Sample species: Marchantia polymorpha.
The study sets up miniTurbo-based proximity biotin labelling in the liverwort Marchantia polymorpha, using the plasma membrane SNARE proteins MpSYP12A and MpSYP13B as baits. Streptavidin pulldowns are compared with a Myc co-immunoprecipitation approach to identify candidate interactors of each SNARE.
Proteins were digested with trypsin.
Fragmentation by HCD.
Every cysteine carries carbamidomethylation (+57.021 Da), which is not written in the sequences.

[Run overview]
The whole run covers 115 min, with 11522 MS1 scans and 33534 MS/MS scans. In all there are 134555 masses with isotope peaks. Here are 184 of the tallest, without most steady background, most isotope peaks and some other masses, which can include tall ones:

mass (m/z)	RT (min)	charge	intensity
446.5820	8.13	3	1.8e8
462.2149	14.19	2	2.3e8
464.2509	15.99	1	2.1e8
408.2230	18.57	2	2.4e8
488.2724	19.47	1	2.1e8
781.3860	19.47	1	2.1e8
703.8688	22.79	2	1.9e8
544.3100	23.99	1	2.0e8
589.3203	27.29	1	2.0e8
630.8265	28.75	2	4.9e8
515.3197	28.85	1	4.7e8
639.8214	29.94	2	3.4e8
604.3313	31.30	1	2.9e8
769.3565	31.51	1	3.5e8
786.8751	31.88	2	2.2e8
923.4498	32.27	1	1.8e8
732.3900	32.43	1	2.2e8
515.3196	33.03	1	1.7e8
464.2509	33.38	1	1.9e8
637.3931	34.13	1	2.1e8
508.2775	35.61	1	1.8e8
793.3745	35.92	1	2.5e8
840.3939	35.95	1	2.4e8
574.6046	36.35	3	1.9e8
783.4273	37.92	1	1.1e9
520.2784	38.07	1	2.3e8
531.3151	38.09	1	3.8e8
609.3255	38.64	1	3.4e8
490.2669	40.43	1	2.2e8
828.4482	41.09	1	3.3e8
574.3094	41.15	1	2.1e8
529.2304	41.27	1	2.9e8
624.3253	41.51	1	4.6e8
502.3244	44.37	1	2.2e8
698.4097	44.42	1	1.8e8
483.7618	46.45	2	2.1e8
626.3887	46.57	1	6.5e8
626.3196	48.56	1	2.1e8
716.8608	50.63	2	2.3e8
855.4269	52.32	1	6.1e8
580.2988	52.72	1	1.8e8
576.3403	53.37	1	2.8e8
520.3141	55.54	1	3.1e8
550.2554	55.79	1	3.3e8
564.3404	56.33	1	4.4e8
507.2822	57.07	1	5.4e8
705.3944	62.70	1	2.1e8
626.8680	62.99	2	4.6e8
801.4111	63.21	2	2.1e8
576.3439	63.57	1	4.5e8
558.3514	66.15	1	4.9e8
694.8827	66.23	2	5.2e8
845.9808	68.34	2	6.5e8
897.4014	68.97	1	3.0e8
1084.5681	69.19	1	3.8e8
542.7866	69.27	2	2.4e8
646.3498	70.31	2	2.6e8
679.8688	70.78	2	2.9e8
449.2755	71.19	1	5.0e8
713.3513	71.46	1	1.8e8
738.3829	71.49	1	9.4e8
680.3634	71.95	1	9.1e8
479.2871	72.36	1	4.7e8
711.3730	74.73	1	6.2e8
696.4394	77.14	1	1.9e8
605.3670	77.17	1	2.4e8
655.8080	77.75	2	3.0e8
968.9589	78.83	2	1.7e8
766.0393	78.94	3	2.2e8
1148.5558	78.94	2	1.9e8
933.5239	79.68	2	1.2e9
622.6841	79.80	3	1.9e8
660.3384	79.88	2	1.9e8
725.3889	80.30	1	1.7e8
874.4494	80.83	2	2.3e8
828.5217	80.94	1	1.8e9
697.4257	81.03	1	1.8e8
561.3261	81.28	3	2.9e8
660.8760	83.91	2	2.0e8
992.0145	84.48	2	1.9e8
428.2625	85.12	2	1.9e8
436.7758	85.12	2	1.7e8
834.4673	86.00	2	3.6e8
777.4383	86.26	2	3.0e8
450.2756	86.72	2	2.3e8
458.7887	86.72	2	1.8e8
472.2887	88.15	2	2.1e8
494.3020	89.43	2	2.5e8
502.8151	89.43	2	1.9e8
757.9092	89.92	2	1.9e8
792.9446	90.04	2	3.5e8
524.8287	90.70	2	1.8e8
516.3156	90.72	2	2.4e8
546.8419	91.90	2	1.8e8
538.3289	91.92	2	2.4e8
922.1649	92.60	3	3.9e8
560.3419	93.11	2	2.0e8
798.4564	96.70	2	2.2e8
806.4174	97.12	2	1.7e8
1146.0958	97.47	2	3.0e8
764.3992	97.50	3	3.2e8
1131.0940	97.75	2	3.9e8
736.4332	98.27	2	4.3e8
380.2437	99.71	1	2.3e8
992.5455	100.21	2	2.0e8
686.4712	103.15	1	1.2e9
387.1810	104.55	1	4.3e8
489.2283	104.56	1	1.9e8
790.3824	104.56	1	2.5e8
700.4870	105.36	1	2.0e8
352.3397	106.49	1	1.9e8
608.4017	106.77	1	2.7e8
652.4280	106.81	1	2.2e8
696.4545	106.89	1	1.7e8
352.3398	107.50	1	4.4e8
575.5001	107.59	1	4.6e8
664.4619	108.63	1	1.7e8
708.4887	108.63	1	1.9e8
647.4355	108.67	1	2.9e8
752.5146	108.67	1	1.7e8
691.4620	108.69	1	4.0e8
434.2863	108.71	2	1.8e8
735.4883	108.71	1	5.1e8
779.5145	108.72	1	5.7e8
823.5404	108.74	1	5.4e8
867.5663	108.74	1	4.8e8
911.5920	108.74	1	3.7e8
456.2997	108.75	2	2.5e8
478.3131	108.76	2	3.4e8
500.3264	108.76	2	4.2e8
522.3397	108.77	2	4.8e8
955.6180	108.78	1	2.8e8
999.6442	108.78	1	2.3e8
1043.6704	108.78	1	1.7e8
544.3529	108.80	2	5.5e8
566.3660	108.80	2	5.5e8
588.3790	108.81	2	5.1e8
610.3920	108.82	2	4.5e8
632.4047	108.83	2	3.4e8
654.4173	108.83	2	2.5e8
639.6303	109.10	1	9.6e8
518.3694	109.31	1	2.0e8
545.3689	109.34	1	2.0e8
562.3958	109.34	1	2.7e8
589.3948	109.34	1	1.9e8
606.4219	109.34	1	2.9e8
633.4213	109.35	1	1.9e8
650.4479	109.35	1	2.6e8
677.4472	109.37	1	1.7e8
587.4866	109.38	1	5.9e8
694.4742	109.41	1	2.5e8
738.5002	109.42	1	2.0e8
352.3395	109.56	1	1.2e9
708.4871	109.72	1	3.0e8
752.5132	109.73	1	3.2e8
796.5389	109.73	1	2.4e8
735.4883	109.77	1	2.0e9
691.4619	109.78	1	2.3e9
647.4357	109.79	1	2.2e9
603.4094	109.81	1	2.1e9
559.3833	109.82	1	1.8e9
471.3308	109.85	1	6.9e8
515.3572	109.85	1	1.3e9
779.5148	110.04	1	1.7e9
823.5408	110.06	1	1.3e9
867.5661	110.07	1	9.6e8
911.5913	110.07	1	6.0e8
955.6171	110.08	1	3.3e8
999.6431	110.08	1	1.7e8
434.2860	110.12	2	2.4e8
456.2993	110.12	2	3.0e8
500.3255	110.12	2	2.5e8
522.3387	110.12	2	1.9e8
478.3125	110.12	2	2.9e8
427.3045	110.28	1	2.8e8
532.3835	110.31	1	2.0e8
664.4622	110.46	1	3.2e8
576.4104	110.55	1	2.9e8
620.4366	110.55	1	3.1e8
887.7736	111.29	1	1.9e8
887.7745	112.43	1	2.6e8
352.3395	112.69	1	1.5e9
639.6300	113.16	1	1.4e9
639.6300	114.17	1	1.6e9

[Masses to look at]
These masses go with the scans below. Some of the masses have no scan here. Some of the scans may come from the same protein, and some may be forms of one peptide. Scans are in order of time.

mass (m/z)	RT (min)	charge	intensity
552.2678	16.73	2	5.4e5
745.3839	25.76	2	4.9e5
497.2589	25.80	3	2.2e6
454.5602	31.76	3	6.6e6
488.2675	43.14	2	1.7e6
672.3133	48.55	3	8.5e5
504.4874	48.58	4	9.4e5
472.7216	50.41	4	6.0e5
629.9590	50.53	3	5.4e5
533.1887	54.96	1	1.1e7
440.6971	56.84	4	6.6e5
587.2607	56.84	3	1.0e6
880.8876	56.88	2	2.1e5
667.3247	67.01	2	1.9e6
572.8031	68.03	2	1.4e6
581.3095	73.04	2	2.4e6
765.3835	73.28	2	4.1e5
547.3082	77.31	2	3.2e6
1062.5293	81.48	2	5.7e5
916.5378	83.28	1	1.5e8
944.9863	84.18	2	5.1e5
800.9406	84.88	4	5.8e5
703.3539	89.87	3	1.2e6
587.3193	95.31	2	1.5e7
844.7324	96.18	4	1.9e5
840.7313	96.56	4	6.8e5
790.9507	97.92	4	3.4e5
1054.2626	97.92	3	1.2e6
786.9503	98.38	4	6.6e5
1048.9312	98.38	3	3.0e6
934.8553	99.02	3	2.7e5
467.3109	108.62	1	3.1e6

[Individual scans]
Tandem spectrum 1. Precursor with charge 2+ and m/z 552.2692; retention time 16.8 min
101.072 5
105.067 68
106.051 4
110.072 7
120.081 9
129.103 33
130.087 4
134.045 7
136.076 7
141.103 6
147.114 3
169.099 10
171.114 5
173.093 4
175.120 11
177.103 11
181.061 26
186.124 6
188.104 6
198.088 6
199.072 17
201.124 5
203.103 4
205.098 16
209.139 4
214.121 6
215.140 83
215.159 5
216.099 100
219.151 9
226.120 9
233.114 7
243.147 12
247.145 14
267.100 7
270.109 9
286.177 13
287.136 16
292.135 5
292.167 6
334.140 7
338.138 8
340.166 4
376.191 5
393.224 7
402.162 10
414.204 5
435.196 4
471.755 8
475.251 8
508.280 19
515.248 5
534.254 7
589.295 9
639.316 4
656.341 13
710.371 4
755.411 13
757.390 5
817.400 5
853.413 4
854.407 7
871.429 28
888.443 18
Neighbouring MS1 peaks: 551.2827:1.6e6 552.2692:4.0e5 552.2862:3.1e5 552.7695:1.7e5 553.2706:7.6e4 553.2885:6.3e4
Best candidate: SQADINKNVD (prob. 99%)
From: Dynamin-type G domain-containing protein (AXG93_3426s1280, A0A176VES3)
Fragment ions: 101.072 imm. Q, 134.045 y1, 188.104 a2, 198.088 b2-H2O, 199.072 b2-NH3, 216.099 b2, 233.114 y2, 270.109 b3-NH3, 287.136 b3, 402.162 b4, 475.251 y4, 515.248 b5, 589.295 y5, 757.390 b7, 817.400 y7, 853.413 b8-H2O, 854.407 b8-NH3, 871.429 b8, 888.443 y8

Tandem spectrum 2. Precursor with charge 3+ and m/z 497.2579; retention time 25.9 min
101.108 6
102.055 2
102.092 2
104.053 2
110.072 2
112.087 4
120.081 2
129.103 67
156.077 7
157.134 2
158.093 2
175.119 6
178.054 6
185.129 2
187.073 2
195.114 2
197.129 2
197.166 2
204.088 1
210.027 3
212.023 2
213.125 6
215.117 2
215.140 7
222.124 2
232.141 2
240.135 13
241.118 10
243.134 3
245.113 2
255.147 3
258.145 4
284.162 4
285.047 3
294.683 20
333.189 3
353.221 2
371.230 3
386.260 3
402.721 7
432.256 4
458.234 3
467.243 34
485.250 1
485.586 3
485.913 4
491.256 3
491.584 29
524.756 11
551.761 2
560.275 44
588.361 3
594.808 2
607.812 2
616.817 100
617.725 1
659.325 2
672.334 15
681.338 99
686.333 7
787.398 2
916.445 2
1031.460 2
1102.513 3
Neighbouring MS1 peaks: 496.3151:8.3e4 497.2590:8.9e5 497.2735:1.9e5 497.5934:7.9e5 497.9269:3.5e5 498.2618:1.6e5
Best candidate: KEIADETDRVTGR (prob. 99%)
From: Dynamin-type G domain-containing protein (AXG93_3426s1280, A0A176VES3)
Fragment ions: 101.108 a1, 102.055 imm. E, 112.087 imm. R-NH3, 157.134 internal IA-CO, 158.093 y1-NH3, 175.119 y1, 185.129 internal IA, 187.073 internal AD, 213.125 b4-NH3²⁺, 215.117 y2-NH3, 215.140 internal EI-CO, 232.141 y2, 240.135 b2-H2O, 241.118 b2-NH3, 243.134 internal EI, 258.145 b2, 294.683 y5²⁺, 333.189 y3, 353.221 b3-H2O, 371.230 b3, 402.721 y7²⁺, 432.256 y4, 458.234 y8-H2O²⁺, 467.243 y8²⁺, 491.256 prec-H2O³⁺, 491.584 prec-NH3³⁺, 524.756 y9²⁺, 551.761 y10-NH3²⁺, 560.275 y10²⁺, 588.361 y5, 607.812 y11-H2O²⁺, 616.817 y11²⁺, 672.334 y12-H2O²⁺, 681.338 y12²⁺, 686.333 b6, 916.445 y8-NH3, 1102.513 y10-NH3

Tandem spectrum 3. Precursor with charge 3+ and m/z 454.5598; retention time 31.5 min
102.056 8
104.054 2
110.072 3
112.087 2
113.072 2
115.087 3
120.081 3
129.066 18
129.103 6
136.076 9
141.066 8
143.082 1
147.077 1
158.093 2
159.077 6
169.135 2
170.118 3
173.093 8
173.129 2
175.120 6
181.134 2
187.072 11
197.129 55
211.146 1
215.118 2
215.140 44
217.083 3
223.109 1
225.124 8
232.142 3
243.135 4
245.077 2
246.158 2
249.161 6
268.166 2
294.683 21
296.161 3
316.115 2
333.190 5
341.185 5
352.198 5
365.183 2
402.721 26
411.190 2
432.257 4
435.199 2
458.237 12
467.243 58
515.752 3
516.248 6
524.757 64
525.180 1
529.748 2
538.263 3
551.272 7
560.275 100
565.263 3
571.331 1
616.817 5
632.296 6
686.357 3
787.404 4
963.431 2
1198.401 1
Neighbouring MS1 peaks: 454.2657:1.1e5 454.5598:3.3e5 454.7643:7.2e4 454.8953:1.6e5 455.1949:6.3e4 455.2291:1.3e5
Compared with scan 2, this peptide measures about 128.09 Da lighter. Recurring here: scan 2's y3, y4, y5²⁺, y7²⁺, y8²⁺, y9²⁺, y10²⁺ and y11²⁺. Moved by the same mass: scan 2's b3 to 243.135 (b2 here).
Best candidate: EIADETDRVTGR (prob. 99%)
From: Dynamin-type G domain-containing protein (AXG93_3426s1280, A0A176VES3)
Fragment ions: 102.056 a1, 112.087 imm. R-NH3, 141.066 internal TG-H2O, 158.093 y1-NH3, 159.077 internal TG, 175.120 y1, 187.072 internal AD, 215.140 a2, 217.083 internal TD, 225.124 b2-H2O, 232.142 y2, 243.135 b2, 245.077 internal DE, 294.683 y5²⁺, 296.161 b3-H2O, 316.115 internal ADE, 333.190 y3, 352.198 y6²⁺, 402.721 y7²⁺, 411.190 b4-H2O, 432.257 y4, 458.237 y8-H2O²⁺, 467.243 y8²⁺, 515.752 y9-H2O²⁺, 516.248 y9-NH3²⁺, 524.757 y9²⁺, 551.272 y10-H2O²⁺, 560.275 y10²⁺, 571.331 y5-NH3, 616.817 y11²⁺, 686.357 y6-NH3, 787.404 y7-NH3

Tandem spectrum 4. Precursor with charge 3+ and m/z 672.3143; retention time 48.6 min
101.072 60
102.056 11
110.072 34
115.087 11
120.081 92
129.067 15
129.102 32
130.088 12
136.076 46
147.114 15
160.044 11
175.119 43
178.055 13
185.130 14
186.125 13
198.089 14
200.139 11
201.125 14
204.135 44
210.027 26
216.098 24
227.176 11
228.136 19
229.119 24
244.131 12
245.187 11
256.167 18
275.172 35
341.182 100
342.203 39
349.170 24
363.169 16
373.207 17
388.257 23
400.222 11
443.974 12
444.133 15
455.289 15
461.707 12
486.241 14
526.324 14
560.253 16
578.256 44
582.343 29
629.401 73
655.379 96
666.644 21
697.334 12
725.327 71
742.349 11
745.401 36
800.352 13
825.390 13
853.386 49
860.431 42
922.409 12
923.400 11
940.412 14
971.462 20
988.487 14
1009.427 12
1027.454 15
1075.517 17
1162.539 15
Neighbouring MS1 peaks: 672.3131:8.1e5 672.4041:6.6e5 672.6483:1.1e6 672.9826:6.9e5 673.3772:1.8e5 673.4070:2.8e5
Best candidate: EREYFQSSQDYGHLAGK (prob. 99%)
From: Dynamin-type G domain-containing protein (AXG93_3426s1280, A0A176VES3)
Fragment ions: 101.072 imm. Q, 102.056 a1, 110.072 imm. H, 120.081 imm. F, 129.067 internal AG, 129.102 y1-H2O, 130.088 y1-NH3, 136.076 imm. Y, 147.114 y1, 185.130 internal LA, 186.125 y2-H2O, 198.089 internal QS-H2O, 204.135 y2, 216.098 internal QS, 275.172 y3, 363.169 b5²⁺, 373.207 y7²⁺, 388.257 y4, 461.707 b7-H2O²⁺, 486.241 y9-NH3²⁺, 560.253 b4-H2O, 578.256 b4, 582.343 y6, 666.644 prec-NH3³⁺, 697.334 a5, 725.327 b5, 745.401 y7, 825.390 a6, 853.386 b6, 860.431 y8, 922.409 b7-H2O, 923.400 b7-NH3, 940.412 b7, 971.462 y9-NH3, 988.487 y9, 1009.427 b8-H2O, 1027.454 b8, 1075.517 y10, 1162.539 y11

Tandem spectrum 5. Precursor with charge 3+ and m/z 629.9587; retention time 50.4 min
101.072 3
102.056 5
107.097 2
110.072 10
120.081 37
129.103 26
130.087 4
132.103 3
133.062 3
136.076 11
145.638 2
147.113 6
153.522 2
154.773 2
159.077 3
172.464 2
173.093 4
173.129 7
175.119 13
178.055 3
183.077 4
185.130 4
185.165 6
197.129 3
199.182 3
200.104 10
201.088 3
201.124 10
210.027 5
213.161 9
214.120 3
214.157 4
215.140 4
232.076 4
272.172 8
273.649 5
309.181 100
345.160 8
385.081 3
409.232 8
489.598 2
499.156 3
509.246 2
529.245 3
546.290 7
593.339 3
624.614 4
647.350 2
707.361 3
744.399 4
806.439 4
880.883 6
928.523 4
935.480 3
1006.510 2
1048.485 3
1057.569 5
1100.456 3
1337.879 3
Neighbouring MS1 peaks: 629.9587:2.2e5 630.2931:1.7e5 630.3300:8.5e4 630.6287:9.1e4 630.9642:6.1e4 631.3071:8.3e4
Best candidate: KTDDGSDYAEFLHHPR (prob. 99%)
From: Dynamin-type G domain-containing protein (AXG93_3426s1280, A0A176VES3)
Fragment ions: 102.056 imm. E, 110.072 imm. H, 120.081 imm. F, 136.076 imm. Y, 173.093 b3²⁺, 175.119 y1, 272.172 y2, 273.649 y4²⁺, 409.232 y3, 546.290 y4, 806.439 y6, 935.480 y7

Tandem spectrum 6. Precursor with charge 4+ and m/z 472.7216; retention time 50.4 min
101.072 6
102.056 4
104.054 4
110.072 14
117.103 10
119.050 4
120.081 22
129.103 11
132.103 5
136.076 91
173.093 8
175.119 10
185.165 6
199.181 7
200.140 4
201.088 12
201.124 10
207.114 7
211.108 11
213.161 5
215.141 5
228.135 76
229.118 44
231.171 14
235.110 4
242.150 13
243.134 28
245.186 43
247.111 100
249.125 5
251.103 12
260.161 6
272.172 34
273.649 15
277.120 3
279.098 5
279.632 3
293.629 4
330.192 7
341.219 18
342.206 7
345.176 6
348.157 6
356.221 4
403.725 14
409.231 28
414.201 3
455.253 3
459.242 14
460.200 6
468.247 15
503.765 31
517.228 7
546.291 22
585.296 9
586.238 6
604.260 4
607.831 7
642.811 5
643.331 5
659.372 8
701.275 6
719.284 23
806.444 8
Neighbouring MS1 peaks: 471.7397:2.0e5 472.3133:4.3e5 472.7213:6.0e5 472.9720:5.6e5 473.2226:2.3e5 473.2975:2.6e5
The same neutral mass as scan 5, at another charge and at about the same time. Shared peaks include that scan's b3²⁺, y1, y2, y3, y4, y4²⁺ and y6.
Best candidate: KTDDGSDYAEFLHHPR (prob. 99%)
From: Dynamin-type G domain-containing protein (AXG93_3426s1280, A0A176VES3)
Fragment ions: 102.056 imm. E, 110.072 imm. H, 120.081 imm. F, 136.076 imm. Y, 173.093 b3²⁺, 175.119 y1, 201.088 internal AE, 207.114 internal YA-CO, 235.110 internal YA, 249.125 internal EF-CO, 251.103 internal DY-CO, 272.172 y2, 273.649 y4²⁺, 277.120 internal EF, 279.098 internal DY, 293.629 b6-H2O²⁺, 330.192 y5²⁺, 345.176 b3, 348.157 internal AEF, 403.725 y6²⁺, 409.231 y3, 459.242 y7-H2O²⁺, 460.200 b4, 468.247 y7²⁺, 503.765 y8²⁺, 517.228 b5, 546.291 y4, 585.296 y9²⁺, 604.260 b6, 642.811 y10²⁺, 659.372 y5, 701.275 b7-H2O, 719.284 b7, 806.444 y6

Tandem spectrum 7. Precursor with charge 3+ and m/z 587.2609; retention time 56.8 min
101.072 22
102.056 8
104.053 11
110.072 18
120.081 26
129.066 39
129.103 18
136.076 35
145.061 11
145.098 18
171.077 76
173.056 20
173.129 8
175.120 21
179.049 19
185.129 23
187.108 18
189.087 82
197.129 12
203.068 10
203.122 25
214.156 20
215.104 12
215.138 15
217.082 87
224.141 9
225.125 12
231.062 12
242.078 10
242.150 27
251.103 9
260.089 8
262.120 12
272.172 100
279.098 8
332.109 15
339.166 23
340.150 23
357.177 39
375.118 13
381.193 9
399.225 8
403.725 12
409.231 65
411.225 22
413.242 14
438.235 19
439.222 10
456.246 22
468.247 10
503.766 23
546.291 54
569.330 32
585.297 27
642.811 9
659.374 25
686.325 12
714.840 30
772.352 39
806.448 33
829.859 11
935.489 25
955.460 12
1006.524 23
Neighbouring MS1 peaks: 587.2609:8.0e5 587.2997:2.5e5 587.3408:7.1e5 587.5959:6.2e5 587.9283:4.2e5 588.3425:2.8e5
Relative to scan 5, this peptide measures about 128.09 Da lighter. The peaks in common include that scan's y1, y2, y3, y4, y6 and y7.
Best candidate: TDDGSDYAEFLHHPR (prob. 99%)
From: Dynamin-type G domain-containing protein (AXG93_3426s1280, A0A176VES3)
Fragment ions: 102.056 imm. E, 110.072 imm. H, 120.081 imm. F, 136.076 imm. Y, 145.061 internal GS, 173.056 internal DG, 175.120 y1, 189.087 a2, 203.068 internal SD, 217.082 b2, 231.062 internal DD, 242.078 internal DGS-H2O, 251.103 internal DY-CO, 260.089 internal DGS, 272.172 y2, 279.098 internal DY, 332.109 b3, 375.118 internal DDGS, 403.725 y6²⁺, 409.231 y3, 468.247 y7²⁺, 503.766 y8²⁺, 546.291 y4, 585.297 y9²⁺, 642.811 y10²⁺, 659.374 y5, 686.325 y11²⁺, 714.840 y12²⁺, 772.352 y13²⁺, 806.448 y6, 829.859 y14²⁺, 935.489 y7, 1006.524 y8

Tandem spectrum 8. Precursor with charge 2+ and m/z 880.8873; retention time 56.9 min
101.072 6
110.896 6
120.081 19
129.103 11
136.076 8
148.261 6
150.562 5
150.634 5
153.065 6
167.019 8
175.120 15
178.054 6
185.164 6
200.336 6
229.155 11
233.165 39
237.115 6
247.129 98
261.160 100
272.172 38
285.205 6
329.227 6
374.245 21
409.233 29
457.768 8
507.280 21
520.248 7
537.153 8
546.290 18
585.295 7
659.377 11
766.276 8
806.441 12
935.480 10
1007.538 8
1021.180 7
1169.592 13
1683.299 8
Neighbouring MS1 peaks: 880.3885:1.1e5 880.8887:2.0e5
Best candidate: TDDGSDYAEFLHHPR via the M+1 peak (prob. 99%)
From: Dynamin-type G domain-containing protein (AXG93_3426s1280, A0A176VES3)
Fragment ions: 120.081 imm. F, 136.076 imm. Y, 175.120 y1, 272.172 y2, 409.233 y3, 546.290 y4, 585.295 y9²⁺, 659.377 y5, 806.441 y6, 935.480 y7, 1169.592 y9

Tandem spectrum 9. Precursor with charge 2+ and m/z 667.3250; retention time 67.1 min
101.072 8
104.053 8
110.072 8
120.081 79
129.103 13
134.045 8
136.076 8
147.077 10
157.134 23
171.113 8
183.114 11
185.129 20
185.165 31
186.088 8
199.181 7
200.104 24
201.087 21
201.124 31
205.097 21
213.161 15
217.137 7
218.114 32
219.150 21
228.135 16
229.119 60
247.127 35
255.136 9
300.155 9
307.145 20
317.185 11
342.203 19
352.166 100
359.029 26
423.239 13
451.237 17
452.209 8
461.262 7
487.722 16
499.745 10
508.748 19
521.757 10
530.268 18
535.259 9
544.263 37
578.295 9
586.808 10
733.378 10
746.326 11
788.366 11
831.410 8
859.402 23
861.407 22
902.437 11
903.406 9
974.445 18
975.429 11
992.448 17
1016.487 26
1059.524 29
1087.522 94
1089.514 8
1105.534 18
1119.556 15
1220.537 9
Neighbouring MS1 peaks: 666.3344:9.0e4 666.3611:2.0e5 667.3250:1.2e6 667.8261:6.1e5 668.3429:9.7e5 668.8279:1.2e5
Best candidate: LDLMDRGTNALD (prob. 99%)
From: Dynamin-type G domain-containing protein (AXG93_3426s1280, A0A176VES3)
Fragment ions: 104.053 imm. M, 134.045 y1, 201.124 a2, 229.119 b2, 247.127 y2, 300.155 y3-H2O, 342.203 b3, 487.722 y9-H2O²⁺, 499.745 b9-H2O²⁺, 508.748 b9²⁺, 535.259 b10-H2O²⁺, 544.263 b10²⁺, 861.407 y8, 902.437 b8, 974.445 y9-H2O, 975.429 y9-NH3, 992.448 y9, 1016.487 b9, 1059.524 a10, 1087.522 b10, 1105.534 y10

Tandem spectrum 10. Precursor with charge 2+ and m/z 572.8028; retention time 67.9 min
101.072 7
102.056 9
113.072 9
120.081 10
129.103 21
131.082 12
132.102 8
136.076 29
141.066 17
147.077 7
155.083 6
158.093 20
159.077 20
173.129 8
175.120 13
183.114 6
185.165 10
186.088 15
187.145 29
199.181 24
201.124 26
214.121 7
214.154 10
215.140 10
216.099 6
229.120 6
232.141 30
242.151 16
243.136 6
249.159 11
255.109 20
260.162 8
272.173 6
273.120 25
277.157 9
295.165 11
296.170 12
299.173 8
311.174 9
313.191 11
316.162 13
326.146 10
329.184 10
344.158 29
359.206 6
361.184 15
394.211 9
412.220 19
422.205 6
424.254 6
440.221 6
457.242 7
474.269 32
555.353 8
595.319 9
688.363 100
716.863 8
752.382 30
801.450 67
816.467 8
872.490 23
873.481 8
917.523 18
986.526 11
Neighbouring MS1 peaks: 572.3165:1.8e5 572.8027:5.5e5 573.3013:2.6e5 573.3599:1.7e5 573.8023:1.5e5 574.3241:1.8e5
Best candidate: GTNALDVLEGR (prob. 99%)
From: Dynamin-type G domain-containing protein (AXG93_3426s1280, A0A176VES3)
Fragment ions: 102.056 imm. E, 131.082 a2, 141.066 b2-H2O, 158.093 y1-NH3, 159.077 b2, 175.120 y1, 186.088 internal NA, 201.124 internal LD-CO, 215.140 internal LE-CO, 216.099 internal TN, 229.120 internal LD, 232.141 y2, 243.136 internal LE, 255.109 b3-H2O, 273.120 b3, 299.173 internal NAL, 316.162 a4, 326.146 b4-H2O, 344.158 b4, 361.184 y3, 457.242 b5, 474.269 y4, 688.363 y6, 801.450 y7, 872.490 y8, 986.526 y9

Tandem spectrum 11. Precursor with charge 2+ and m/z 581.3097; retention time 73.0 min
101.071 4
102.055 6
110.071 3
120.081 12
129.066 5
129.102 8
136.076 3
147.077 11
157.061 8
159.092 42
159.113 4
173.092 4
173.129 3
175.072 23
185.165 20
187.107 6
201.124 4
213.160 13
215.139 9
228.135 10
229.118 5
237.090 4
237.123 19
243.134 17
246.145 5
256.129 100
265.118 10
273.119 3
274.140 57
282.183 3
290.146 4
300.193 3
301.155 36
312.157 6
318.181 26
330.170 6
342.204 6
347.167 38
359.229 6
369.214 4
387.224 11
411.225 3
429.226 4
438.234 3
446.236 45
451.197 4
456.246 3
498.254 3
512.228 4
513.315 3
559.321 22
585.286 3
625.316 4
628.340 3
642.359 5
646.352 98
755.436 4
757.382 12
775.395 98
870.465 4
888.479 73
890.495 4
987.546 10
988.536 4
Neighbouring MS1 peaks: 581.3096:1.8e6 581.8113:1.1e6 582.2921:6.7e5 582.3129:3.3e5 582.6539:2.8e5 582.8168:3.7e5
Best candidate: SSVLESIVGRD (prob. 99%)
From: Dynamin-type G domain-containing protein (AXG93_3426s1280, A0A176VES3)
Fragment ions: 102.055 imm. E, 147.077 a2, 157.061 b2-H2O, 159.113 internal SV-CO, 173.129 internal SI-CO, 175.072 b2, 185.165 internal VL-CO, 187.107 internal SV, 201.124 internal SI, 213.160 internal VL, 215.139 internal LE-CO, 243.134 internal LE, 246.145 a3, 256.129 b3-H2O, 273.119 y2-NH3, 274.140 b3, 282.183 internal SVL-H2O, 290.146 y2, 300.193 internal SVL, 342.204 internal VLE, 347.167 y3, 359.229 a4, 369.214 b4-H2O, 387.224 b4, 446.236 y4, 498.254 b5-H2O, 559.321 y5, 585.286 b6-H2O, 628.340 y6-H2O, 646.352 y6, 757.382 y7-H2O, 775.395 y7, 870.465 y8-H2O, 888.479 y8, 987.546 y9

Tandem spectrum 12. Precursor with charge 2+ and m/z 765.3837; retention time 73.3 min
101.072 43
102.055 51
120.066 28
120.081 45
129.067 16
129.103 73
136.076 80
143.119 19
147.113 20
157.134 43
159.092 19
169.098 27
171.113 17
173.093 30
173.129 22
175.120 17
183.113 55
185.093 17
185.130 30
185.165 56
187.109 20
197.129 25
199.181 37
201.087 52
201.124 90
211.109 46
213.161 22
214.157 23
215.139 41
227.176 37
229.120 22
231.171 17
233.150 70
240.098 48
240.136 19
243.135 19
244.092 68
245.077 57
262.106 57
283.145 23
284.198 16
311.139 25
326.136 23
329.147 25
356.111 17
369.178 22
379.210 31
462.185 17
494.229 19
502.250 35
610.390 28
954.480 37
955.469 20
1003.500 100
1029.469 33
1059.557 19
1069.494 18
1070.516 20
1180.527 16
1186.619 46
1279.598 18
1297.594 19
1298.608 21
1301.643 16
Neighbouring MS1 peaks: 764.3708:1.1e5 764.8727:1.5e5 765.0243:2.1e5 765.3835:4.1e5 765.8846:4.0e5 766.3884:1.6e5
Best candidate: EVDPAGERTWGVLT (prob. 65%)
From: Dynamin-type G domain-containing protein (AXG93_3426s1280, A0A176VES3), if the peptide is right
Fragment ions: 102.055 a1, 120.066 y1, 159.092 imm. W, 201.124 a2, 211.109 b2-H2O, 215.139 y2-H2O, 229.120 b2, 233.150 y2, 326.136 b3-H2O, 494.229 b5-H2O, 1180.527 b11-H2O, 1186.619 y11, 1279.598 b12-H2O, 1297.594 b12, 1298.608 b12 isotope, 1301.643 y12

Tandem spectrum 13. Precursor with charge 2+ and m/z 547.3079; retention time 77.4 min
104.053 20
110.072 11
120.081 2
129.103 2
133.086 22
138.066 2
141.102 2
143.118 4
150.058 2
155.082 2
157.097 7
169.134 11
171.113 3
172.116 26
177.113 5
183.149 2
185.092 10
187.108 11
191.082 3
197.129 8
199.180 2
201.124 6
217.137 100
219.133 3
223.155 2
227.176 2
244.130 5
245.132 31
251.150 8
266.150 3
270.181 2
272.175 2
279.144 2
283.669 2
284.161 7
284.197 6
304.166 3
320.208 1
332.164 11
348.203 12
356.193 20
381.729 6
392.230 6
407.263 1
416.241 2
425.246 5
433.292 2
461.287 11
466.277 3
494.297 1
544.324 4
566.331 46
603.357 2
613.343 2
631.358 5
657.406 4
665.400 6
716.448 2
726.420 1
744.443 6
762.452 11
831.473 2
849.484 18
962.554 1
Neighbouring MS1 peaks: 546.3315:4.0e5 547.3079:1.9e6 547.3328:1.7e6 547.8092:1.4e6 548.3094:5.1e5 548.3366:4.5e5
Best candidate: MISPVPIHLS (prob. 99%)
From: Dynamin-type G domain-containing protein (AXG93_3426s1280, A0A176VES3)
Fragment ions: 104.053 imm. M, 110.072 imm. H, 157.097 internal SP-CO, 169.134 internal PV-CO, 185.092 internal SP, 197.129 internal PV, 201.124 y2-H2O, 217.137 a2, 219.133 y2, 223.155 internal IH-CO, 245.132 b2, 251.150 internal IH, 266.150 internal SPV-H2O, 283.669 y5²⁺, 284.161 internal SPV, 304.166 a3, 332.164 b3, 348.203 internal PIH, 356.193 y3, 381.729 y7²⁺, 407.263 internal PVPI, 416.241 y8-H2O²⁺, 425.246 y8²⁺, 461.287 internal PIHL, 544.324 internal PVPIH, 566.331 y5, 657.406 internal PVPIHL, 665.400 y6, 744.443 y7-H2O, 762.452 y7, 831.473 y8-H2O, 849.484 y8

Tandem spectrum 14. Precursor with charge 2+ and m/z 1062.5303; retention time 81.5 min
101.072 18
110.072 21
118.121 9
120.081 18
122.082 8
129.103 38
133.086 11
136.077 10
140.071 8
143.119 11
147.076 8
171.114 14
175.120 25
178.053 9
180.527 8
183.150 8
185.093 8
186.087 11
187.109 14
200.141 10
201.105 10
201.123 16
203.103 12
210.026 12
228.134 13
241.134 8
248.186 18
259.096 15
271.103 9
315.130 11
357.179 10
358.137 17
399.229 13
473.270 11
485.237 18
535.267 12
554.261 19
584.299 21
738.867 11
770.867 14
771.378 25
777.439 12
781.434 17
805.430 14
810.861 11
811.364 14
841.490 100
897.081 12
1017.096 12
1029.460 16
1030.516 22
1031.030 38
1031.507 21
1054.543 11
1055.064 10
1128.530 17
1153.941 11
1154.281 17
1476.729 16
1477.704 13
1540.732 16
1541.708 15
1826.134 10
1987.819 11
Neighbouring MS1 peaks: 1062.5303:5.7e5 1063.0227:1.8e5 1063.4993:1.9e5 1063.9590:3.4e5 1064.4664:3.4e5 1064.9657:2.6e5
Best candidate: VAVEGQPDSIVHDIENM[+15.9949]VR (prob. 90%)
From: Dynamin-type G domain-containing protein (AXG93_3426s1280, A0A176VES3)
Fragment ions: 101.072 imm. Q, 110.072 imm. H, 143.119 a2, 171.114 b2, 175.120 y1, 399.229 b4, 535.267 y4, 584.299 b6, 738.867 y13-CH4SO²⁺, 770.867 y13²⁺, 1029.460 y8, 1030.516 prec-CH4SO²⁺, 1128.530 y9, 1476.729 y13-CH4SO, 1540.732 y13

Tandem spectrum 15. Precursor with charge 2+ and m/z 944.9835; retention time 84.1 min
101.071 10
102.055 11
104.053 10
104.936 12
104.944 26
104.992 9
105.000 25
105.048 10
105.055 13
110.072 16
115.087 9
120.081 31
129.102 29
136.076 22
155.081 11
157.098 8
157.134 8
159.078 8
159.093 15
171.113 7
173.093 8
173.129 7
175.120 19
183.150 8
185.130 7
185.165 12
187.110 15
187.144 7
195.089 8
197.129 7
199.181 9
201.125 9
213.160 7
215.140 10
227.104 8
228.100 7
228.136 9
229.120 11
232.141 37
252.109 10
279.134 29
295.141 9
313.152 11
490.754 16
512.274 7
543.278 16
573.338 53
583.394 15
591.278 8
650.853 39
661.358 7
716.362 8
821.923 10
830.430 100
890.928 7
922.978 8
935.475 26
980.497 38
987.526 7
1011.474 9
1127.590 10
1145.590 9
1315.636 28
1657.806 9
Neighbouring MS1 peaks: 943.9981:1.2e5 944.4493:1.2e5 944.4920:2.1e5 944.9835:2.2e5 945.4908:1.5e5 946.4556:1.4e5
Best candidate: LDLMDRGTNALDVLEGR via the M+1 peak (prob. 75%)
From: Dynamin-type G domain-containing protein (AXG93_3426s1280, A0A176VES3), if the peptide is right
Fragment ions: 102.055 imm. E, 104.053 imm. M, 175.120 y1, 201.125 a2, 229.120 b2, 232.141 y2, 573.338 y5, 650.853 y12²⁺, 821.923 y15-NH3²⁺, 830.430 y15²⁺, 935.475 prec-H2O²⁺, 1315.636 b12

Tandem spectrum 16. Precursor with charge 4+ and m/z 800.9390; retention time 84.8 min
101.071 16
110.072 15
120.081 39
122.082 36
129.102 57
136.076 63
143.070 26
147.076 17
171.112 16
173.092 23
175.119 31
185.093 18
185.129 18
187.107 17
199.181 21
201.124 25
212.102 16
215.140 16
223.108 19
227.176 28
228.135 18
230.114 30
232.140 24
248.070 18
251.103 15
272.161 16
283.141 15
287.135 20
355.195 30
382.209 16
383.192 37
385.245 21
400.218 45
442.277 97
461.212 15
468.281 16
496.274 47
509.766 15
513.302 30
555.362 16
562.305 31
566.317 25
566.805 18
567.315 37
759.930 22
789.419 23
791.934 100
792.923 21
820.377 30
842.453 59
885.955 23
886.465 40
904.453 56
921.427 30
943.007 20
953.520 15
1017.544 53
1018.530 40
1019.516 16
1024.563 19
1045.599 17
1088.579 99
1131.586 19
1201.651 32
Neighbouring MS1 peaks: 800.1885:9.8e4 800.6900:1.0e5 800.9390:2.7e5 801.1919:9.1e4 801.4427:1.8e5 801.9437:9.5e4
Best candidate: SYVEKPNSIILAISPAN[+0.9840]QDIATSDAIKLAR via the M+1 peak (prob. 50%); alternatively SYVEKPNSIILAISPANQ[+0.9840]DIATSDAIKLAR via the M+1 peak (prob. 15%); alternatively SYVEKPNSIILAISPANQDIATSDAIKLAR via the M+2 peak (prob. 5%)
From: Dynamin-type G domain-containing protein (AXG93_3426s1280, A0A176VES3), if the peptide is right
Fragment ions for the leading candidate: 101.071 imm. Q, 136.076 imm. Y, 175.119 y1, 223.108 a2, 251.103 b2, 272.161 internal AIS, 355.195 internal EKP, 385.245 internal LAIS, 461.212 b4-H2O, 509.766 b9²⁺, 562.305 y16³⁺, 886.465 y17²⁺, 943.007 y18²⁺, 1018.530 b9, 1045.599 y10

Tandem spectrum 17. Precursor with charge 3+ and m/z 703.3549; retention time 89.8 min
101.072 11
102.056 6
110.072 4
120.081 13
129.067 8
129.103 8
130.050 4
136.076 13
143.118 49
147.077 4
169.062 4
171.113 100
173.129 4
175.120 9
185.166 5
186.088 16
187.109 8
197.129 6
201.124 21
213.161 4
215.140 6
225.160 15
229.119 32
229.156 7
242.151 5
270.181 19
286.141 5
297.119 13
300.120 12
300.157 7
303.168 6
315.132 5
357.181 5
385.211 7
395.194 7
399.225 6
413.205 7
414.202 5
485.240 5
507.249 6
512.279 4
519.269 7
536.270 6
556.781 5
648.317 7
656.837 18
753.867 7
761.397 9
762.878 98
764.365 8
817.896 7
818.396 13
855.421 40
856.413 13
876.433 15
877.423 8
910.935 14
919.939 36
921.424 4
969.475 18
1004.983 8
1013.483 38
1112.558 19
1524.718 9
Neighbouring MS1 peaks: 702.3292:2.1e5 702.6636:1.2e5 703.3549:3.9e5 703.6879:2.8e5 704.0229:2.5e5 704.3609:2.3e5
Relative to scan 14, this peptide measures about 16.00 Da lighter. The peaks in common include scan 14's b2, b4 and y1. Moved by the same mass, divided by the ion's charge: that scan's y4 to 519.269, y13²⁺ to 762.878.
Best candidate: VAVEGQPDSIVHDIENMVR (prob. 99%)
From: Dynamin-type G domain-containing protein (AXG93_3426s1280, A0A176VES3)
Fragment ions: 101.072 imm. Q, 102.056 imm. E, 110.072 imm. H, 143.118 a2, 171.113 b2, 173.129 internal SI-CO, 175.120 y1, 185.166 internal IV-CO, 186.088 internal GQ, 201.124 internal SI, 213.161 internal IV, 229.119 internal VE, 270.181 b3, 286.141 internal VEG, 297.119 internal EGQ-H2O, 300.120 internal PDS, 300.157 internal AVE, 315.132 internal EGQ, 399.225 b4, 413.205 internal PDSI, 414.202 internal VEGQ, 507.249 y8²⁺, 519.269 y4, 556.781 y9²⁺, 648.317 y5, 656.837 y11²⁺, 753.867 y13-H2O²⁺, 761.397 y6, 762.878 y13²⁺, 817.896 y14-H2O²⁺, 818.396 y14-NH3²⁺, 855.421 y15²⁺, 876.433 y7, 910.935 y16-H2O²⁺, 919.939 y16²⁺, 969.475 y17²⁺, 1004.983 y18²⁺, 1013.483 y8, 1112.558 y9

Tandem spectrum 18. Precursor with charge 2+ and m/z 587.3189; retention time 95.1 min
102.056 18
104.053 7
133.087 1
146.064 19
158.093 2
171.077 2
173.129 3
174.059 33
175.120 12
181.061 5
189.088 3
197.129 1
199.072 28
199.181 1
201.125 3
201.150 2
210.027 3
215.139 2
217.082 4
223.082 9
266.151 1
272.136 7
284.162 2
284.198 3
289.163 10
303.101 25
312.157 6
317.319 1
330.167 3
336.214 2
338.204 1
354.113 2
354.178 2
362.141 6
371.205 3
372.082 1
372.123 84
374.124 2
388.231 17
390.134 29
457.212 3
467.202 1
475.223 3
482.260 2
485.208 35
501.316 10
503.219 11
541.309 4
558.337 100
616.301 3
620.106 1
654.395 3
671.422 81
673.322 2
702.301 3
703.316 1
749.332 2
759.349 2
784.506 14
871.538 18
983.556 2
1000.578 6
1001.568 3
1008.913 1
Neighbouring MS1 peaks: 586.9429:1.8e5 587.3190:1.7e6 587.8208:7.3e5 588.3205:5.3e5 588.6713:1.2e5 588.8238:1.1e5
Best candidate: [+42.0106]-MESLIGLVNR (prob. 99%)
From: Dynamin-type G domain-containing protein (AXG93_3426s1280, A0A176VES3)
Fragment ions: 102.056 imm. E, 104.053 imm. M, 146.064 a1, 158.093 y1-NH3, 173.129 internal SL-CO, 174.059 b1, 175.120 y1, 189.088 internal ES-CO, 199.072 internal ES-H2O, 201.125 internal SL, 217.082 internal ES, 272.136 y2-NH3, 284.198 internal LIG, 289.163 y2, 303.101 b2, 312.157 internal ESL-H2O, 330.167 internal ESL, 336.214 y6²⁺, 362.141 a3, 371.205 y3-NH3, 372.123 b3-H2O, 388.231 y3, 390.134 b3, 475.223 a4, 485.208 b4-H2O, 501.316 y4, 503.219 b4, 541.309 y5-NH3, 558.337 y5, 616.301 b5, 654.395 y6-NH3, 671.422 y6, 673.322 b6, 784.506 y7, 871.538 y8, 983.556 y9-NH3, 1000.578 y9

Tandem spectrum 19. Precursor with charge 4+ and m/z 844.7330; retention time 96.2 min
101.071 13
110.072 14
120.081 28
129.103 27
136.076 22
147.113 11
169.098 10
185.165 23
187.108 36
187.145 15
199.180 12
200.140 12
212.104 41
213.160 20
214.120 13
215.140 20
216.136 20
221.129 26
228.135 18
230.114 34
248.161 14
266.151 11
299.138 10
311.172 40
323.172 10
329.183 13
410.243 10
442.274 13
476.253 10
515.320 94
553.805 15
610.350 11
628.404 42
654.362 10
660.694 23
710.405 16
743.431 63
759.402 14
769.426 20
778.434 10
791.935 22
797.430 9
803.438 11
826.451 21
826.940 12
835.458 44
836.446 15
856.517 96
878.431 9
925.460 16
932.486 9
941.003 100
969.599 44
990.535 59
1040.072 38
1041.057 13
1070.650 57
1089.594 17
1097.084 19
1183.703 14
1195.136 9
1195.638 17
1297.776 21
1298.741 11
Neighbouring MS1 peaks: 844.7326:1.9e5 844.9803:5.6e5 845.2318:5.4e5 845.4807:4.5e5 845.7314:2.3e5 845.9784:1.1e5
Best candidate: SKM[+15.9949]ISPVPIHLSIYSPNVVNLTLIDLPGLTK (prob. 99%)
From: Dynamin-type G domain-containing protein (AXG93_3426s1280, A0A176VES3)
Fragment ions: 110.072 imm. H, 129.103 y1-H2O, 136.076 imm. Y, 147.113 y1, 187.145 internal LT-CO, 200.140 internal NL-CO, 212.104 internal PN, 214.120 internal NV, 215.140 internal LT, 216.136 b2, 228.135 internal NL, 248.161 y2, 299.138 internal SPN, 311.172 internal PNV, 329.183 internal NLT, 410.243 internal PNVV, 476.253 b4, 515.320 y5, 553.805 b10²⁺, 610.350 b11²⁺, 628.404 y6, 660.694 b18³⁺, 710.405 b13²⁺, 743.431 y7, 759.402 b7, 769.426 b21³⁺, 791.935 b14²⁺, 826.451 b15-H2O²⁺, 826.940 b15-NH3²⁺, 835.458 b15²⁺, 856.517 y8, 932.486 b17-NH3²⁺, 941.003 b17²⁺, 969.599 y9, 990.535 b18²⁺, 1040.072 b19²⁺, 1070.650 y10, 1097.084 b20²⁺, 1195.638 b22-NH3²⁺, 1297.776 y12

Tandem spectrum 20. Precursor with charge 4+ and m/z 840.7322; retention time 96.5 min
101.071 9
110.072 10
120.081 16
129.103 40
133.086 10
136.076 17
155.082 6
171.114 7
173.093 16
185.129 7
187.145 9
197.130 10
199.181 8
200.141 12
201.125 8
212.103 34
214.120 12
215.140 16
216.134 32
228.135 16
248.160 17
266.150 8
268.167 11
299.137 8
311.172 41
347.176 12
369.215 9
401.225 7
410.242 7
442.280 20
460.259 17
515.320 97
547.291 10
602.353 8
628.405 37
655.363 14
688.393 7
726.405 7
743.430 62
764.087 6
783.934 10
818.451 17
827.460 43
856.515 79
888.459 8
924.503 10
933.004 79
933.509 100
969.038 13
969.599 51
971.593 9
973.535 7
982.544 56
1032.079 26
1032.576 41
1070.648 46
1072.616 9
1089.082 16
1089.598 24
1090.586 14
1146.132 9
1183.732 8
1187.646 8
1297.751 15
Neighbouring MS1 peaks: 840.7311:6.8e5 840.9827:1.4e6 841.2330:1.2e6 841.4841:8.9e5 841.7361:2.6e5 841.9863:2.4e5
Compared with scan 19, the neutral mass is about 16.00 Da lighter. Shared peaks include scan 19's b2, y2, y5, y6, y7, y8, y9 and y10. Moved by the same mass, divided by the ion's charge: that scan's b4 to 460.259, b11²⁺ to 602.353, b14²⁺ to 783.934, b15²⁺ to 827.460, b17²⁺ to 933.004.
Best candidate: SKMISPVPIHLSIYSPNVVNLTLIDLPGLTK (prob. 99%)
From: Dynamin-type G domain-containing protein (AXG93_3426s1280, A0A176VES3)
Fragment ions: 110.072 imm. H, 129.103 y1-H2O, 136.076 imm. Y, 155.082 internal PG, 171.114 internal GL, 187.145 internal LT-CO, 197.130 internal PV, 200.141 internal NL-CO, 201.125 y4-NH3²⁺, 212.103 internal PN, 214.120 internal NV, 215.140 internal LT, 216.134 b2, 228.135 internal NL, 248.160 y2, 268.167 internal LPG, 299.137 internal SPN, 311.172 internal PNV, 347.176 b3, 369.215 internal PGLT, 410.242 internal PNVV, 460.259 b4, 515.320 y5, 547.291 b5, 602.353 b11²⁺, 628.405 y6, 655.363 b18³⁺, 688.393 b19³⁺, 726.405 b20³⁺, 743.430 y7, 764.087 b21³⁺, 783.934 b14²⁺, 818.451 b15-H2O²⁺, 827.460 b15²⁺, 856.515 y8, 924.503 b17-NH3²⁺, 933.004 b17²⁺, 933.509 b17²⁺ isotope, 969.599 y9, 973.535 b18-H2O²⁺, 982.544 b18²⁺, 1032.079 b19²⁺, 1032.576 b19²⁺ isotope, 1070.648 y10, 1089.082 b20²⁺, 1183.732 y11, 1187.646 b22-NH3²⁺

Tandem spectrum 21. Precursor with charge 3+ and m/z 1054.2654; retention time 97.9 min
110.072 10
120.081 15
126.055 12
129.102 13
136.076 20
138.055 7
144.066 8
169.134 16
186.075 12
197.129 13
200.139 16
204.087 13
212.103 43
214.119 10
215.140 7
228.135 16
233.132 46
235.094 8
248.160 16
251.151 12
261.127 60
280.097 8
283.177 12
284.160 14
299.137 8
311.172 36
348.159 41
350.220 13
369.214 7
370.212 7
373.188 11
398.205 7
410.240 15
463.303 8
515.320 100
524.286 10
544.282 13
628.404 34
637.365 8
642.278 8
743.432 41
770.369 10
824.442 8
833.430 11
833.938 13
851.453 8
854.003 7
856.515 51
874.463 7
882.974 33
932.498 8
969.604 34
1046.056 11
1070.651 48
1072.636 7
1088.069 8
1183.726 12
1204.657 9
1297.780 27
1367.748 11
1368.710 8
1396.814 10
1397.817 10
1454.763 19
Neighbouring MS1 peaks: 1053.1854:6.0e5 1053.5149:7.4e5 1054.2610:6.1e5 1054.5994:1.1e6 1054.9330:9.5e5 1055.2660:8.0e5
Relative to scan 19, the neutral mass is about 215.13 Da lighter. Shared peaks include that scan's y2, y5, y6, y7, y8, y9, y10 and y12. Moved by the same mass, divided by the ion's charge: scan 19's b4 to 261.127 (b2 here), b7 to 544.282 (b5 here), b17²⁺ to 833.430 (b15²⁺ here), b18²⁺ to 882.974 (b16²⁺ here), b19²⁺ to 932.498 (b17²⁺ here).
Best candidate: M[+15.9949]ISPVPIHLSIYSPNVVNLTLIDLPGLTK (prob. 99%)
From: Dynamin-type G domain-containing protein (AXG93_3426s1280, A0A176VES3)
Fragment ions: 110.072 imm. H, 129.102 y1-H2O, 136.076 imm. Y, 197.129 b2-CH4SO, 200.139 internal NL-CO, 212.103 internal PN, 214.119 internal NV, 215.140 internal LT, 228.135 internal NL, 233.132 a2, 248.160 y2, 251.151 internal IH, 261.127 b2, 284.160 b3-CH4SO, 299.137 internal SPN, 311.172 internal PNV, 348.159 b3, 369.214 internal PGLT, 398.205 internal SPNV, 410.240 internal PNVV, 515.320 y5, 524.286 internal PNVVN, 544.282 b5, 628.404 y6, 637.365 internal PNVVNL, 743.432 y7, 824.442 b15-H2O²⁺, 833.430 b15²⁺, 833.938 b15²⁺ isotope, 854.003 y16²⁺, 856.515 y8, 874.463 b16-NH3²⁺, 882.974 b16²⁺, 932.498 b17²⁺, 969.604 y9, 1046.056 b19²⁺, 1070.651 y10, 1088.069 b20-NH3²⁺, 1183.726 y11, 1204.657 b11, 1297.780 y12, 1367.748 b12, 1396.814 y13, 1397.817 y13 isotope, 1454.763 b13

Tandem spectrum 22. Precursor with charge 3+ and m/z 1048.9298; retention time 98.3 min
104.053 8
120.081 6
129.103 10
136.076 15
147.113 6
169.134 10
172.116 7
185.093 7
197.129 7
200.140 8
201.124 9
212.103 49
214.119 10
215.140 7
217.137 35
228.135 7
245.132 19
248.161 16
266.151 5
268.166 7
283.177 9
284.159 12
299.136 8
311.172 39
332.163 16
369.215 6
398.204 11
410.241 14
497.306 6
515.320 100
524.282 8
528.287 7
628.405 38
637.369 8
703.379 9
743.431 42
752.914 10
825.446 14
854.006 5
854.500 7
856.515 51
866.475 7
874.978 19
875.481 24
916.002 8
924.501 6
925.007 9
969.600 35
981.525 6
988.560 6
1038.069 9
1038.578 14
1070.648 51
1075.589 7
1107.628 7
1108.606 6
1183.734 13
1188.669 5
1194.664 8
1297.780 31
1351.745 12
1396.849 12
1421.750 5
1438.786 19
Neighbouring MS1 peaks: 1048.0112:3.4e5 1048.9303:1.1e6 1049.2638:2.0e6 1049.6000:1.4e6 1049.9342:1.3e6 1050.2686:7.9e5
Against scan 21, the neutral mass is about 16.01 Da lighter. Shared peaks include scan 21's y6, y7, y8, y9, y10, y11, y12 and y16²⁺. Shifted by that mass, divided by the ion's charge: that scan's b5 to 528.287, b11 to 1188.669, b12 to 1351.745, b13 to 1438.786, b15²⁺ to 825.446.
Best candidate: MISPVPIHLSIYSPNVVNLTLIDLPGLTK (prob. 99%)
From: Dynamin-type G domain-containing protein (AXG93_3426s1280, A0A176VES3)
Fragment ions: 104.053 imm. M, 129.103 y1-H2O, 136.076 imm. Y, 147.113 y1, 169.134 internal PV-CO, 185.093 internal SP, 197.129 internal PV, 200.140 internal NL-CO, 201.124 y4-NH3²⁺, 212.103 internal PN, 214.119 internal NV, 215.140 internal LT, 217.137 a2, 228.135 internal NL, 245.132 b2, 248.161 y2, 266.151 internal SPV-H2O, 268.166 internal LPG, 284.159 internal SPV, 299.136 internal SPN, 311.172 internal PNV, 332.163 b3, 369.215 internal PGLT, 398.204 internal SPNV, 410.241 internal PNVV, 497.306 y5-H2O, 515.320 y5, 524.282 internal PNVVN, 528.287 b5, 628.405 y6, 637.369 internal PNVVNL, 743.431 y7, 825.446 b15²⁺, 854.006 y16²⁺, 856.515 y8, 874.978 b16²⁺, 875.481 b8, 916.002 b17-NH3²⁺, 924.501 b17²⁺, 925.007 b17²⁺ isotope, 969.600 y9, 981.525 b18²⁺, 988.560 b9, 1038.069 b19²⁺, 1038.578 b19²⁺ isotope, 1070.648 y10, 1075.589 b10, 1183.734 y11, 1188.669 b11, 1297.780 y12, 1351.745 b12, 1396.849 y13, 1438.786 b13

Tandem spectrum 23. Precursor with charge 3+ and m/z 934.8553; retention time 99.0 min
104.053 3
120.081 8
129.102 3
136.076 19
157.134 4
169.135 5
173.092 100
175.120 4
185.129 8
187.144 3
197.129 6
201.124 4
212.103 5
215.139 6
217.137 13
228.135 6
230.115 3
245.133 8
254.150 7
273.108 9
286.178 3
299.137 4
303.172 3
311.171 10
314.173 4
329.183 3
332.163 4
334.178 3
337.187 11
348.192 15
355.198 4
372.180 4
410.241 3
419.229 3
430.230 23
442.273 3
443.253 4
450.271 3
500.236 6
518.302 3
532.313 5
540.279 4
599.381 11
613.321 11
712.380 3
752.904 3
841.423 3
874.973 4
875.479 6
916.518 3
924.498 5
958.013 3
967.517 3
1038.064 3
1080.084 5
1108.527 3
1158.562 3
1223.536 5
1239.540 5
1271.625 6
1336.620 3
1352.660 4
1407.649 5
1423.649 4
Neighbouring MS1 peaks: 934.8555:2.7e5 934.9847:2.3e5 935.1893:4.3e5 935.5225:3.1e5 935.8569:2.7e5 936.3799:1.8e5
Compared with scan 22, the neutral mass is about 342.22 Da lighter. Recurring here: scan 22's b2, b3, b8, b16²⁺, b17²⁺ and b19²⁺. Shifted by that mass: that scan's y5 to 173.092 (y2 here), y6 to 286.178 (y3 here).
Best candidate: MISPVPIHLSIYSPNVVNLTLIDLPG (prob. 90%)
From: Dynamin-type G domain-containing protein (AXG93_3426s1280, A0A176VES3)
Fragment ions: 104.053 imm. M, 136.076 imm. Y, 173.092 y2, 217.137 a2, 245.133 b2, 286.178 y3, 299.137 internal SPN, 311.171 internal PNV, 329.183 internal NLT, 332.163 b3, 410.241 internal PNVV, 443.253 internal TLID, 874.973 b16²⁺, 875.479 b8, 924.498 b17²⁺, 1038.064 b19²⁺, 1080.084 b20-NH3²⁺

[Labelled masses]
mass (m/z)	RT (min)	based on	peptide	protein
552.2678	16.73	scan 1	SQADINKNVD	Dynamin-type G domain-containing protein (A0A176VES3)
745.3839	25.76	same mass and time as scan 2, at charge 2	KEIADETDRVTGR	Dynamin-type G domain-containing protein (A0A176VES3)
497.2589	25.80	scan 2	KEIADETDRVTGR	Dynamin-type G domain-containing protein (A0A176VES3)
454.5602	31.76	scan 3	EIADETDRVTGR	Dynamin-type G domain-containing protein (A0A176VES3)
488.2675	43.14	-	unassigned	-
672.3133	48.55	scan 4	EREYFQSSQDYGHLAGK	Dynamin-type G domain-containing protein (A0A176VES3)
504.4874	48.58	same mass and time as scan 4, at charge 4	EREYFQSSQDYGHLAGK	Dynamin-type G domain-containing protein (A0A176VES3)
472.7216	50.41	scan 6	KTDDGSDYAEFLHHPR	Dynamin-type G domain-containing protein (A0A176VES3)
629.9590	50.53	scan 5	KTDDGSDYAEFLHHPR	Dynamin-type G domain-containing protein (A0A176VES3)
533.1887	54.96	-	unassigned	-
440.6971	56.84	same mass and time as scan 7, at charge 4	TDDGSDYAEFLHHPR	Dynamin-type G domain-containing protein (A0A176VES3)
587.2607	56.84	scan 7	TDDGSDYAEFLHHPR	Dynamin-type G domain-containing protein (A0A176VES3)
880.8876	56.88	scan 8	TDDGSDYAEFLHHPR via the M+1 peak	Dynamin-type G domain-containing protein (A0A176VES3)
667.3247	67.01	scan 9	LDLMDRGTNALD	Dynamin-type G domain-containing protein (A0A176VES3)
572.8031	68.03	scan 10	GTNALDVLEGR	Dynamin-type G domain-containing protein (A0A176VES3)
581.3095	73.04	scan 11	SSVLESIVGRD	Dynamin-type G domain-containing protein (A0A176VES3)
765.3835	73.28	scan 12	EVDPAGERTWGVLT (uncertain)	Dynamin-type G domain-containing protein (A0A176VES3), if the peptide is right
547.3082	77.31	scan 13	MISPVPIHLS	Dynamin-type G domain-containing protein (A0A176VES3)
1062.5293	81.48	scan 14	VAVEGQPDSIVHDIENM[+15.9949]VR	Dynamin-type G domain-containing protein (A0A176VES3)
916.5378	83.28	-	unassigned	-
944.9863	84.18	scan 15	LDLMDRGTNALDVLEGR via the M+1 peak (uncertain)	Dynamin-type G domain-containing protein (A0A176VES3), if the peptide is right
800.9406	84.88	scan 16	SYVEKPNSIILAISPAN[+0.9840]QDIATSDAIKLAR via the M+1 peak (uncertain)	Dynamin-type G domain-containing protein (A0A176VES3), if the peptide is right
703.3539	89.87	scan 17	VAVEGQPDSIVHDIENMVR	Dynamin-type G domain-containing protein (A0A176VES3)
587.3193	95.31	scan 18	[+42.0106]-MESLIGLVNR	Dynamin-type G domain-containing protein (A0A176VES3)
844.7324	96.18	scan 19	SKM[+15.9949]ISPVPIHLSIYSPNVVNLTLIDLPGLTK	Dynamin-type G domain-containing protein (A0A176VES3)
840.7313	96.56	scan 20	SKMISPVPIHLSIYSPNVVNLTLIDLPGLTK	Dynamin-type G domain-containing protein (A0A176VES3)
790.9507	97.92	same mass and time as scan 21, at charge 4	M[+15.9949]ISPVPIHLSIYSPNVVNLTLIDLPGLTK	Dynamin-type G domain-containing protein (A0A176VES3)
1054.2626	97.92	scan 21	M[+15.9949]ISPVPIHLSIYSPNVVNLTLIDLPGLTK	Dynamin-type G domain-containing protein (A0A176VES3)
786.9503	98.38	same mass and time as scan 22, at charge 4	MISPVPIHLSIYSPNVVNLTLIDLPGLTK	Dynamin-type G domain-containing protein (A0A176VES3)
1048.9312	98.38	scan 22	MISPVPIHLSIYSPNVVNLTLIDLPGLTK	Dynamin-type G domain-containing protein (A0A176VES3)
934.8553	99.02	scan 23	MISPVPIHLSIYSPNVVNLTLIDLPG	Dynamin-type G domain-containing protein (A0A176VES3)
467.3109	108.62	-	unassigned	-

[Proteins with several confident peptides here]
- Scans 1, 2, 3, 4, 5, 6, 7, 8, 9, 10, 11, 13, 14, 17, 18, 19, 20, 21, 22 and 23: 15 peptides of Dynamin-type G domain-containing protein (AXG93_3426s1280, A0A176VES3). These scans cover residues 1-10, 48-58, 78-93, 104-166, 212-228, 243-252 and 260-276 of its 1064 residues. Scans 12, 15 and 16 may belong here too.